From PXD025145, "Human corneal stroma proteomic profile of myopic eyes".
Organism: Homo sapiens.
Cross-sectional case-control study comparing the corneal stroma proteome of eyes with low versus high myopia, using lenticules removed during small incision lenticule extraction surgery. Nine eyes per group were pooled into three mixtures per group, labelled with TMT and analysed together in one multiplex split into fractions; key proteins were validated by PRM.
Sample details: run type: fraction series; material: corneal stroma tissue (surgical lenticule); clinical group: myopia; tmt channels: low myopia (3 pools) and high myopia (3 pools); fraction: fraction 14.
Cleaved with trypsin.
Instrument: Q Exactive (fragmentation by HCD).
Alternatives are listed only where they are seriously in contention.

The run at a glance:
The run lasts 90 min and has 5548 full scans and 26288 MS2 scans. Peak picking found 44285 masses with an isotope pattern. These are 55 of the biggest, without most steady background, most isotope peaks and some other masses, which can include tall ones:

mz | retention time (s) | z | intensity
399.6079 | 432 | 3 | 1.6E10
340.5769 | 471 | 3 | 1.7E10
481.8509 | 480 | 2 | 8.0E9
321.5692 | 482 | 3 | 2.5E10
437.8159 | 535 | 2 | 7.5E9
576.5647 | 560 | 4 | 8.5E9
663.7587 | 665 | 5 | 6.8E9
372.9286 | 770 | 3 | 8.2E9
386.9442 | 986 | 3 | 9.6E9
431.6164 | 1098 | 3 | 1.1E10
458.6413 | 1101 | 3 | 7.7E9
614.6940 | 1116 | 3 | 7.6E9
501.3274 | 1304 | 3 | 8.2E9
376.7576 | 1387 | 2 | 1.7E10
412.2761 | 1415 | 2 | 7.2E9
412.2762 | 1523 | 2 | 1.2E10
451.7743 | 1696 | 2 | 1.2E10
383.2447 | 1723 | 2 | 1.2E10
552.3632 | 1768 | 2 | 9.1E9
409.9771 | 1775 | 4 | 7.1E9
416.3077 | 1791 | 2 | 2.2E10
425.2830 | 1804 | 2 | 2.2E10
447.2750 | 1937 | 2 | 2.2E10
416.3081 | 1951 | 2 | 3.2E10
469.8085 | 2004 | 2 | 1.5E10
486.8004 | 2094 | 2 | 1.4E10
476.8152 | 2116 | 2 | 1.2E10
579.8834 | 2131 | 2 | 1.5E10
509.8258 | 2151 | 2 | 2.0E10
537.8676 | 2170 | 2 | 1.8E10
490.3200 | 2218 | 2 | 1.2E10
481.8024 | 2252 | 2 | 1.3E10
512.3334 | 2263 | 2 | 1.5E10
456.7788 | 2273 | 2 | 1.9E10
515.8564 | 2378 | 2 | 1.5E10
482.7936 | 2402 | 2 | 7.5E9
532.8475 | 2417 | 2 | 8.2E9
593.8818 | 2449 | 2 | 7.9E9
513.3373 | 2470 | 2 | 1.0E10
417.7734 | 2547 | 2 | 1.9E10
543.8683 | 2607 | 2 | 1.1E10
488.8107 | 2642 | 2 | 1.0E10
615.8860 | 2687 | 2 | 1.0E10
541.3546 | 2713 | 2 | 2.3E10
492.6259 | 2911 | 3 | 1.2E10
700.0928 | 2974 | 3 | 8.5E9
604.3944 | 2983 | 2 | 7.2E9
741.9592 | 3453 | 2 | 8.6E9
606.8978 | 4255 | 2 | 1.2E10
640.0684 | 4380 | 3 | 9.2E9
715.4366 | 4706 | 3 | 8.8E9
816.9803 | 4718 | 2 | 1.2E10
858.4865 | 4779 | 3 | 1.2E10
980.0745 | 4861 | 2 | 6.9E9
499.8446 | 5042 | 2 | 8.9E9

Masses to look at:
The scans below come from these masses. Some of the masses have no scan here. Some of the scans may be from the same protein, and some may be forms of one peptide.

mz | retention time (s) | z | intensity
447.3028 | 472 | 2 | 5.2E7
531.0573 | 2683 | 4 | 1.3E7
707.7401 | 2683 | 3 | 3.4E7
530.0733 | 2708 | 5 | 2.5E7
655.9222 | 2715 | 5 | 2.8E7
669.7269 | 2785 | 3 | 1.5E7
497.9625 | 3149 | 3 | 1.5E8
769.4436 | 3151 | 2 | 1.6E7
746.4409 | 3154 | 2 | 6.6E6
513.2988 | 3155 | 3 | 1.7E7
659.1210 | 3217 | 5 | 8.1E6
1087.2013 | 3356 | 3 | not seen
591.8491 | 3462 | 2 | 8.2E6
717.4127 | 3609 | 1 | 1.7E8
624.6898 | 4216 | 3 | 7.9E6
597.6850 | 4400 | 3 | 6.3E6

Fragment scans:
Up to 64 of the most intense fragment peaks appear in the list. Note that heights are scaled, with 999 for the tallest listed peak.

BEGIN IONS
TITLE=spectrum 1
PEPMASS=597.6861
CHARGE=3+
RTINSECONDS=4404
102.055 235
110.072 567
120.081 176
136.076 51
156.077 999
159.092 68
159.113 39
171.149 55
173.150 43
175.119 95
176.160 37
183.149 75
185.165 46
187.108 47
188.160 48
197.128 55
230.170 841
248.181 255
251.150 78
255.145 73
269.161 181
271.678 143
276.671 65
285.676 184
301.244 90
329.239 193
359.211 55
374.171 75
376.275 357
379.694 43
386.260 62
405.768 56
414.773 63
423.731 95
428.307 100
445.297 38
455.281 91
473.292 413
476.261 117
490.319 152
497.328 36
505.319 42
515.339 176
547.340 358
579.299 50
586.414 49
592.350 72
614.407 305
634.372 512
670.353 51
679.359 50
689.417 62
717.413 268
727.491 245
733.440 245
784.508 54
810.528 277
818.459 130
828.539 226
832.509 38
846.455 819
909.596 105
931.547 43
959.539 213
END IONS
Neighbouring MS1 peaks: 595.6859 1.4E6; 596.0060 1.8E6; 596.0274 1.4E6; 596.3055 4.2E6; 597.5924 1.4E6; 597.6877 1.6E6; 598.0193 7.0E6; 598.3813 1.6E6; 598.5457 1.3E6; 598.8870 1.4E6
Assigned peaks:
immonium E 102.055
immonium F 120.081
whole tag 230.170
a1 301.244
b1 329.239
int(PFE) 374.171
y1 376.275
b2 386.260
a3 445.297
b3-H2O 455.281
b3 473.292
y2 490.319
y3 547.340
y4 634.372
a5 689.417
b5 717.413
y5 733.440
a6 818.459
y6 832.509
b6 846.455
a7 931.547
b7 959.539
Top hit: (tmt)-VGSPFELVVSGNK(tmt) - secure, 99%
Protein: CD109 antigen (CD109, Q6YHK3)

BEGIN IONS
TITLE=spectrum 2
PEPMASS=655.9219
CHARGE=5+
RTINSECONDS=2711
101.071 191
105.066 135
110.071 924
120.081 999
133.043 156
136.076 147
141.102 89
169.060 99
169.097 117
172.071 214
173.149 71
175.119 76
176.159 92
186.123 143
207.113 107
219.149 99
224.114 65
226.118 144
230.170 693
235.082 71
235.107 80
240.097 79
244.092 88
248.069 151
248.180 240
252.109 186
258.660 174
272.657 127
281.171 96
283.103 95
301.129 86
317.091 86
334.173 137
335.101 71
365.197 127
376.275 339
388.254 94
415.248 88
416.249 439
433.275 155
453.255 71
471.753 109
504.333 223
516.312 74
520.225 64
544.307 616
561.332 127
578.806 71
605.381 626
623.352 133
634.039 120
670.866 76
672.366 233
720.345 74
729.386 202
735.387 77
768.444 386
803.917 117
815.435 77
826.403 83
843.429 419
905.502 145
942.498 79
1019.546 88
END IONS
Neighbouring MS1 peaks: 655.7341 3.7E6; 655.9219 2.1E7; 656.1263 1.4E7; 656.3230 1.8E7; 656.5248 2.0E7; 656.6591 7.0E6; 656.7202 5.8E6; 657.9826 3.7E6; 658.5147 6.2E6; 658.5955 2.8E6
Assigned peaks:
immonium Q 101.071
immonium H 110.071
immonium F 120.081
immonium C(cam) 133.043
immonium Y 136.076
int(GN) 172.071
int(FS-CO) 207.113
int(HN-CO) 224.114
whole tag 230.170
int(FS) 235.107
int(SC(cam)) 248.069
int(HN) 252.109
int(HY) 301.129
int(SC(cam)S-H2O) 317.091
int(VFS) 334.173
int(SC(cam)S) 335.101
y1 376.275
a1 388.254
b1 416.249
y5++ 453.255
y2 504.333
a2 516.312
b2 544.307
y7++ 578.806
y3 605.381
y9++ 670.866
b3 672.366
b4 729.386
y10++ 735.387
y4 768.444
y11++ 803.917
a5 815.435
b5-NH3 826.403
b5 843.429
y5 905.502
b6 942.498
y6 1019.546
Top hit: (tmt)-WQQGNVFSC(cam)SVM(ox)HEALHNHYTQK(tmt) - secure, 99%
Protein: Immunoglobulin gamma-1 heavy chain (P0DOX5) (or a close relative)

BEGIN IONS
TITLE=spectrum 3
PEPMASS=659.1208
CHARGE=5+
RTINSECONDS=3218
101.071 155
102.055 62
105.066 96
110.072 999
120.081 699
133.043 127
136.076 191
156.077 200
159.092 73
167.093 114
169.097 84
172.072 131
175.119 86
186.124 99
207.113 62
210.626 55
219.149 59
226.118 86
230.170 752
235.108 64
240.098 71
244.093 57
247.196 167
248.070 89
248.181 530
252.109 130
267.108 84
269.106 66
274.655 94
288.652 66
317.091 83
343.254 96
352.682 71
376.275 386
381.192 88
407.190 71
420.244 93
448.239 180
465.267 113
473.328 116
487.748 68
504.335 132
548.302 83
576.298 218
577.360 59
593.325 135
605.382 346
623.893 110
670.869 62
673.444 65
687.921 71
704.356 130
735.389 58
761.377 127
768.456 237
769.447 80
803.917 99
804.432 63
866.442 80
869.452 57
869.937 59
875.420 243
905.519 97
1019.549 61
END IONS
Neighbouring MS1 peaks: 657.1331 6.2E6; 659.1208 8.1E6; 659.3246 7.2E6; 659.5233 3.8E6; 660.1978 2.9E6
Against scan 2, the neutral mass is about 15.99 Da heavier. The peaks in common include scan 2's y1, y2, y3, y6, y9++, y10++ and y11++.
Assigned peaks:
immonium Q 101.071
immonium E 102.055
immonium H 110.072
immonium F 120.081
immonium C(cam) 133.043
immonium Y 136.076
immonium W 159.092
int(GN) 172.072
int(FS-CO) 207.113
whole tag 230.170
int(FS) 235.108
int(SC(cam)) 248.070
int(HN) 252.109
int(HE) 267.108
int(MH) 269.106
y1 376.275
a1 420.244
b1 448.239
y2 504.335
a2 548.302
b2 576.298
y3 605.382
y9++ 670.869
b3 704.356
y10++ 735.389
b4 761.377
y11++ 803.917
b5 875.420
y6 1019.549
Top hit: (tmt)-W(diox)QQGNVFSC(cam)SVMHEALHNHYTQK(tmt) - probable, 90%
Protein: Immunoglobulin gamma-1 heavy chain (P0DOX5) (or a close relative)

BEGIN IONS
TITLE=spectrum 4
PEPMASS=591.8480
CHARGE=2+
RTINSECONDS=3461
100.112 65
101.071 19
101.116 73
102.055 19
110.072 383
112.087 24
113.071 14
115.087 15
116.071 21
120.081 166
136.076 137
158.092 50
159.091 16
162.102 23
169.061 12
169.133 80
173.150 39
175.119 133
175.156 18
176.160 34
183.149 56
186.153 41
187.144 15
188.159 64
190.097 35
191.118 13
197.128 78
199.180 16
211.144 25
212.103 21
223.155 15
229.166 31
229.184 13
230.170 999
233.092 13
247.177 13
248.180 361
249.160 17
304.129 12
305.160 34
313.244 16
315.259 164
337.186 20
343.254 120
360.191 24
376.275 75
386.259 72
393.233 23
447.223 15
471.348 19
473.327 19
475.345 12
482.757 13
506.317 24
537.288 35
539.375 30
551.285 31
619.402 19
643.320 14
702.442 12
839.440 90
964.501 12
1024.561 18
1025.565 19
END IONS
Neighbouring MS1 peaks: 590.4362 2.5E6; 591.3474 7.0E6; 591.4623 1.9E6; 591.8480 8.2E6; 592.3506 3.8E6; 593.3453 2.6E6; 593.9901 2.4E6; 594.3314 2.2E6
Assigned peaks:
immonium R-NH3 112.087
immonium F 120.081
immonium Y 136.076
y1-NH3 158.092
y1 175.119
whole tag 230.170
y2-NH3 305.160
a1 315.259
b1 343.254
int(PVY) 360.191
int(PVYS) 447.223
b3 539.375
y5 643.320
b4 702.442
y7 839.440
Top hit: (tmt)-IPVYSAFR as its M+1 isotope - uncertain, 45%
Protein: Endonuclease domain-containing 1 protein (ENDOD1, O94919), if the peptide is right

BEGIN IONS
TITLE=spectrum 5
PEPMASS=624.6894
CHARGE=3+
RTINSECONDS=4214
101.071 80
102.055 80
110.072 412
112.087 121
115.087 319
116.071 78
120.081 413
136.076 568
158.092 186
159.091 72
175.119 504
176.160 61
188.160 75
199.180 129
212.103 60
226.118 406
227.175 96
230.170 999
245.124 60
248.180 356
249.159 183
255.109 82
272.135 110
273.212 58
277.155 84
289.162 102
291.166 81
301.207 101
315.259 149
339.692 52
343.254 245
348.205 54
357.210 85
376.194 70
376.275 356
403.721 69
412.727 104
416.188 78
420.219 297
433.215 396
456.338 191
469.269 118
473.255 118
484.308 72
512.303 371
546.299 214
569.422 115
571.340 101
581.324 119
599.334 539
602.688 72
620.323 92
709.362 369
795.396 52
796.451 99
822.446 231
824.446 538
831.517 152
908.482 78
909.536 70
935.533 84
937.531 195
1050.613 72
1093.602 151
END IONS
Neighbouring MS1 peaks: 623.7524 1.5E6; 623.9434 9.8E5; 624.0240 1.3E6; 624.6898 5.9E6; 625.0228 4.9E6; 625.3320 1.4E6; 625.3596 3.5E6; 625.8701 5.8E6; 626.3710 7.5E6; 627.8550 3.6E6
Assigned peaks:
immonium Q 101.071
immonium R-NH3 112.087
immonium Y 136.076
y1-NH3 158.092
y1 175.119
int(LL-CO) 199.180
int(PQ) 226.118
int(LL) 227.175
whole tag 230.170
int(IY-CO) 249.159
y2-NH3 272.135
int(IY) 277.155
y2 289.162
y3 376.194
y4-NH3 416.188
y4 433.215
a3 484.308
b3 512.303
y5 546.299
a4 571.340
b4-H2O 581.324
b4 599.334
y6 709.362
a6 796.451
y7 822.446
b6 824.446
a7 909.536
y8 935.533
b7 937.531
b8 1050.613
Top hit: (tmt)-PGQSPQLLIYLGSNR - secure, 99%
Protein: Immunoglobulin kappa variable 2D-28 (IGKV2D-28, P01615)

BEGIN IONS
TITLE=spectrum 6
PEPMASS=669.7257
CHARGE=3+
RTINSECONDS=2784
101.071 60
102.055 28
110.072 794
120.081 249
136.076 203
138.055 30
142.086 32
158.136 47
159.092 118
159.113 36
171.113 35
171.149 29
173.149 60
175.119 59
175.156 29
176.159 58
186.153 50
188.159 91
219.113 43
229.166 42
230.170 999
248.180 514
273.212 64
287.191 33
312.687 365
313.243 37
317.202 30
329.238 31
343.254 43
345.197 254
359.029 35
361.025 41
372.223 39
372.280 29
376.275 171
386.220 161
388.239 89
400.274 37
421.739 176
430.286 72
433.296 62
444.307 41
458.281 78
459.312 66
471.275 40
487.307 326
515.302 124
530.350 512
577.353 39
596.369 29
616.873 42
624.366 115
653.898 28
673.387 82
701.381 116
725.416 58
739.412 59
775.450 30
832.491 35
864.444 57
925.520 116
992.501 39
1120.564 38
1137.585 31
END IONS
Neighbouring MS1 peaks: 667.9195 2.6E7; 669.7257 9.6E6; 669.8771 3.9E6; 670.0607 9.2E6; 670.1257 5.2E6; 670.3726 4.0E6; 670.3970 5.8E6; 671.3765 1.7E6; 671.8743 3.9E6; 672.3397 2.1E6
Assigned peaks:
immonium Q 101.071
immonium Y 136.076
immonium W 159.092
whole tag 230.170
a1 317.202
b1 345.197
y1 376.275
a2 430.286
y2 433.296
y4++ 444.307
b2 458.281
a3 487.307
b3 515.302
y3 530.350
y7++ 653.898
a4 673.387
b4 701.381
b8++ 739.412
y9++ 775.450
b5 864.444
b6 992.501
b7 1120.564
Top hit: (tmt)-DLGWYQQK(tmt)PGK(tmt) - secure, 99%
Protein: Immunoglobulin kappa variable 1-6 (IGKV1-6, A0A0C4DH72) (or a close relative)

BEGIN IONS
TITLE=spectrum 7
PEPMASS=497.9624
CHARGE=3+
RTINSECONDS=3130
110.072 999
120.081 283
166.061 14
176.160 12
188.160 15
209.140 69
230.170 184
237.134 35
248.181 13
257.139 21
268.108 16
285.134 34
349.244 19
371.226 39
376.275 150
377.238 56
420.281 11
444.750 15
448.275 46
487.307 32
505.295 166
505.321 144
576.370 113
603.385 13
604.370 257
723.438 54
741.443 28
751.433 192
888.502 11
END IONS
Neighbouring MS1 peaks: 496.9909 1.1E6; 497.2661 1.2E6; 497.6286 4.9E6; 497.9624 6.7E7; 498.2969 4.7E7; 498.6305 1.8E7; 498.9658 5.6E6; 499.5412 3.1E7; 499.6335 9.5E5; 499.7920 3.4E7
Assigned peaks:
immonium H 110.072
immonium F 120.081
int(HV-CO) 209.140
whole tag 230.170
int(HV) 237.134
int(FH-CO) 257.139
int(FH) 285.134
a1 349.244
y4++ 371.226
y1 376.275
b1 377.238
a2 420.281
b6++ 444.750
b2 448.275
y2-H2O 487.307
b3 505.295
y2 505.321
a4 576.370
b4 604.370
y4-H2O 723.438
y4 741.443
b5 751.433
Top hit: (tmt)-FAGVFHVEK(tmt) - secure, 99%
Protein: CD44 antigen (CD44, P16070)

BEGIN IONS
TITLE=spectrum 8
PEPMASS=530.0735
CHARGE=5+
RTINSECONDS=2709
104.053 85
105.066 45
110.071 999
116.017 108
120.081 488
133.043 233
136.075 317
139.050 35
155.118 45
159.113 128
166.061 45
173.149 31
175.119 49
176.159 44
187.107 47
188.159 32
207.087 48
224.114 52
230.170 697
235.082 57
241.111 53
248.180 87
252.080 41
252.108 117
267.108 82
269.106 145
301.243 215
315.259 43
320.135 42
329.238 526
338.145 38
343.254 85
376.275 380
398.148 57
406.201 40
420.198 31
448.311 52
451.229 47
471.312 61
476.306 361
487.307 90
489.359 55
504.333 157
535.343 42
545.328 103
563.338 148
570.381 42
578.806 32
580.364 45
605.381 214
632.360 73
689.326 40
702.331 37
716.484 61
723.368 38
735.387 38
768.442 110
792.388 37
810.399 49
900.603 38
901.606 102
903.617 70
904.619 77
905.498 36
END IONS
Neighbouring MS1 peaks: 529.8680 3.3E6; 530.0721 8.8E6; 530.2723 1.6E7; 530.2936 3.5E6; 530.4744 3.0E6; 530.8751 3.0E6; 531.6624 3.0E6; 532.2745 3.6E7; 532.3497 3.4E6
Relative to scan 2, the neutral mass is about 629.24 Da lighter. Recurring here: scan 2's y1, y2, y3, y4, y5, y7++ and y10++.
Assigned peaks:
immonium M 104.053
immonium H 110.071
immonium F 120.081
immonium C(cam) 133.043
immonium Y 136.075
int(SV-CO) 159.113
int(SV) 187.107
int(HN-CO) 224.114
whole tag 230.170
int(MH-CO) 241.111
int(HN) 252.108
int(HE) 267.108
int(MH) 269.106
a1 301.243
int(HEA-H2O) 320.135
b1 329.238
int(HEA) 338.145
y1 376.275
int(MHE) 398.148
a2 448.311
int(HEAL) 451.229
b2 476.306
y2-NH3 487.307
y2 504.333
a3 535.343
b3-H2O 545.328
b3 563.338
y7++ 578.806
y3 605.381
b10++ 689.326
b4 723.368
y10++ 735.387
y4 768.442
b5-H2O 792.388
b5 810.399
y5 905.498
Top hit: (tmt)-VFSC(cam)SVMHEALHNHYTQK(tmt) - secure, 99%
Protein: Immunoglobulin gamma-1 heavy chain (P0DOX5) (or a close relative)

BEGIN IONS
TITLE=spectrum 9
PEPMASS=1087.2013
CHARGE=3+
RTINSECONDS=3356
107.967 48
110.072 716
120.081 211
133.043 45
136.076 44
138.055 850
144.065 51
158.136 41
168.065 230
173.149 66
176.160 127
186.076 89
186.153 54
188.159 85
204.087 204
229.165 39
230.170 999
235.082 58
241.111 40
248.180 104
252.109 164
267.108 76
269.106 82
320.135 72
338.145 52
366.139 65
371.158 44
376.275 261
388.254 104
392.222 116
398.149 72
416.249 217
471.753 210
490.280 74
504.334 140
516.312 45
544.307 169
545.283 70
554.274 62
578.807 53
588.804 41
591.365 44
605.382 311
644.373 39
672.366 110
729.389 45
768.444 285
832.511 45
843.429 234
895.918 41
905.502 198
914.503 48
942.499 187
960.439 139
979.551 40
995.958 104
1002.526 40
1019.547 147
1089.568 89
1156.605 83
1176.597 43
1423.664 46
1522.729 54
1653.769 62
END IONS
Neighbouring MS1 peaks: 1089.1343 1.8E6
Against scan 2, this peptide measures about 15.99 Da lighter. The peaks in common include that scan's b6, y1, y2, y3, y4, y5, y6 and y7++.
Assigned peaks:
immonium H 110.072
immonium F 120.081
immonium C(cam) 133.043
immonium Y 136.076
whole tag 230.170
int(MH-CO) 241.111
int(HN) 252.109
int(HE) 267.108
int(MH) 269.106
int(HEA-H2O) 320.135
int(HEA) 338.145
y1 376.275
a1 388.254
int(MHE) 398.149
b1 416.249
y2 504.334
a2 516.312
b2 544.307
y7++ 578.807
y3 605.382
a3 644.373
b3 672.366
b4 729.389
y4 768.444
b5 843.429
b13++ 895.918
y5 905.502
a6 914.503
b6 942.499
b14++ 960.439
b15++ 995.958
y6-NH3 1002.526
y6 1019.547
b7 1089.568
y7 1156.605
b8 1176.597
b10 1423.664
b11 1522.729
b12 1653.769
Top hit: (tmt)-WQQGNVFSC(cam)SVMHEALHNHYTQK(tmt) - secure, 99%
Protein: Immunoglobulin gamma-1 heavy chain (P0DOX5) (or a close relative)

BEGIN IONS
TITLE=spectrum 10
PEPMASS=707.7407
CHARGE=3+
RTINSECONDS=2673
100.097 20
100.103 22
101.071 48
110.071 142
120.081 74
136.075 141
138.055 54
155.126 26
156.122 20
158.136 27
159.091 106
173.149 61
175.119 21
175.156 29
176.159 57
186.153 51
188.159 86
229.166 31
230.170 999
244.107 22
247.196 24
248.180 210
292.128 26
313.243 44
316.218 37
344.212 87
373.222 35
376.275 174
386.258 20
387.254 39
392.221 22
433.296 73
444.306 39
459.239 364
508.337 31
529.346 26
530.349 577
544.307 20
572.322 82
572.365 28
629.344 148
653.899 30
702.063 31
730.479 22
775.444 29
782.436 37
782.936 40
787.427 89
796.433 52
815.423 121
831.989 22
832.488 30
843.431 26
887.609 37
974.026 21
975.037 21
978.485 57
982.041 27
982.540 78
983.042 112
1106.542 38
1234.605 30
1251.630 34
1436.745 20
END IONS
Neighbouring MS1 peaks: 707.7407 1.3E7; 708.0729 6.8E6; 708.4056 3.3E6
Relative to scan 6, this peptide measures about 114.05 Da heavier. The peaks in common include scan 6's y1, y2, y3, y4++, y7++ and y9++. Moved by the same mass: scan 6's b1 to 459.239 (b2 here), b2 to 572.322 (b3 here), b3 to 629.344 (b4 here), b4 to 815.423 (b5 here), b5 to 978.485 (b6 here).
Assigned peaks:
immonium Q 101.071
immonium Y 136.075
immonium W 159.091
whole tag 230.170
int(GW) 244.107
int(YQ) 292.128
a1 316.218
b1 344.212
y1 376.275
y2 433.296
y4++ 444.306
b2 459.239
y5++ 508.337
y3 530.349
b3 572.322
y6++ 572.365
b4 629.344
y7++ 653.899
parent-NH3+++ 702.063
y9++ 775.444
b9-H2O++ 787.427
b9++ 796.433
b5 815.423
y10++ 831.989
y10++ iso1 832.488
y4 887.609
b6 978.485
b7 1106.542
b8 1234.605
Top hit: (tmt)-NDLGWYQQK(tmt)PGK(tmt) - secure, 99%
Protein: Immunoglobulin kappa variable 1-6 (IGKV1-6, A0A0C4DH72) (or a close relative)

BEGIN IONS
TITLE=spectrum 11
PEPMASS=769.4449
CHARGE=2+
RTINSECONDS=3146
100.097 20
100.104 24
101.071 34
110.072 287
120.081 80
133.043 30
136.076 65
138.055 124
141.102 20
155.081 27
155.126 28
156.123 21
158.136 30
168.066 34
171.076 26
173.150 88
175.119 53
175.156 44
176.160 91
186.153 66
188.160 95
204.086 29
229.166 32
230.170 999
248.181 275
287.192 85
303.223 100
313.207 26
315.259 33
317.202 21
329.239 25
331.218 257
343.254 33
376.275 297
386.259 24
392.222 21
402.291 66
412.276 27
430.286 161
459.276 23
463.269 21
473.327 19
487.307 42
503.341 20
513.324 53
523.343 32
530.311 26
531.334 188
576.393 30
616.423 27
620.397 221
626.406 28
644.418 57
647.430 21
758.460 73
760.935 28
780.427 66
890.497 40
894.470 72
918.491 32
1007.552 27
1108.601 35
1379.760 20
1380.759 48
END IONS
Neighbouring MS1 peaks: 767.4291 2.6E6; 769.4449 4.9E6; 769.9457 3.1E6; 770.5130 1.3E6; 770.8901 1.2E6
Assigned peaks:
immonium F 120.081
immonium C(cam) 133.043
whole tag 230.170
a1 303.223
b1 331.218
y1 376.275
a2 402.291
b2-H2O 412.276
b2 430.286
a3 503.341
b3-H2O 513.324
y2 523.343
b3 531.334
a4 616.423
y3 620.397
b4-H2O 626.406
b4 644.418
b5 758.460
parent-NH3++ 760.935
y4 780.427
a6 890.497
y5 894.470
b6 918.491
y6 1007.552
y7 1108.601
Top hit: (tmt)-TVTINC(cam)PFK(tmt) - secure, 99%
Protein: Polymeric immunoglobulin receptor (PIGR, P01833)

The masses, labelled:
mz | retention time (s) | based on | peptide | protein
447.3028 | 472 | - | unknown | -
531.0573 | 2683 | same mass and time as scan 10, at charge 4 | (tmt)-NDLGWYQQK(tmt)PGK(tmt) | IGKV1-6 (or a close relative)
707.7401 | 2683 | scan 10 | (tmt)-NDLGWYQQK(tmt)PGK(tmt) | IGKV1-6 (or a close relative)
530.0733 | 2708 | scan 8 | (tmt)-VFSC(cam)SVMHEALHNHYTQK(tmt) | Immunoglobulin gamma-1 heavy chain (P0DOX5) (or a close relative)
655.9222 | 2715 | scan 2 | (tmt)-WQQGNVFSC(cam)SVM(ox)HEALHNHYTQK(tmt) | Immunoglobulin gamma-1 heavy chain (P0DOX5) (or a close relative)
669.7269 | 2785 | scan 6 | (tmt)-DLGWYQQK(tmt)PGK(tmt) | IGKV1-6 (or a close relative)
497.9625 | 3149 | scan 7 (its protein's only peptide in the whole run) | (tmt)-FAGVFHVEK(tmt) | CD44 (rests on one peptide)
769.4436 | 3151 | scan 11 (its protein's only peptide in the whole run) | (tmt)-TVTINC(cam)PFK(tmt) | PIGR (rests on one peptide)
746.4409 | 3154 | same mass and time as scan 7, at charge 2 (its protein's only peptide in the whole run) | (tmt)-FAGVFHVEK(tmt) | CD44 (rests on one peptide)
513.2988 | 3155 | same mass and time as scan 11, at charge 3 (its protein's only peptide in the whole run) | (tmt)-TVTINC(cam)PFK(tmt) | PIGR (rests on one peptide)
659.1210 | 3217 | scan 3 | (tmt)-W(diox)QQGNVFSC(cam)SVMHEALHNHYTQK(tmt) | Immunoglobulin gamma-1 heavy chain (P0DOX5) (or a close relative)
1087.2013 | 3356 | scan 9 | (tmt)-WQQGNVFSC(cam)SVMHEALHNHYTQK(tmt) | Immunoglobulin gamma-1 heavy chain (P0DOX5) (or a close relative)
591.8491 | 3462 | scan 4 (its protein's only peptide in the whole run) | (tmt)-IPVYSAFR as its M+1 isotope (only a guess) | ENDOD1, if the peptide is right (rests on one peptide)
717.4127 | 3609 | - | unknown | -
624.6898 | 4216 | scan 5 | (tmt)-PGQSPQLLIYLGSNR | IGKV2D-28
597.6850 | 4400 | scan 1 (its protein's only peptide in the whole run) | (tmt)-VGSPFELVVSGNK(tmt) | CD109 (rests on one peptide)

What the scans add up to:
- Scans 2, 3, 8 and 9: 2 peptides of Immunoglobulin gamma-1 heavy chain (P0DOX5). These scans cover residues 419-441 of its 449 residues. Each could also come from a close relative.
- Scans 6 and 10: 2 peptides of Immunoglobulin kappa variable 1-6 (IGKV1-6, A0A0C4DH72). These scans cover residues 53-64 of its 117 residues. Each could also come from a close relative.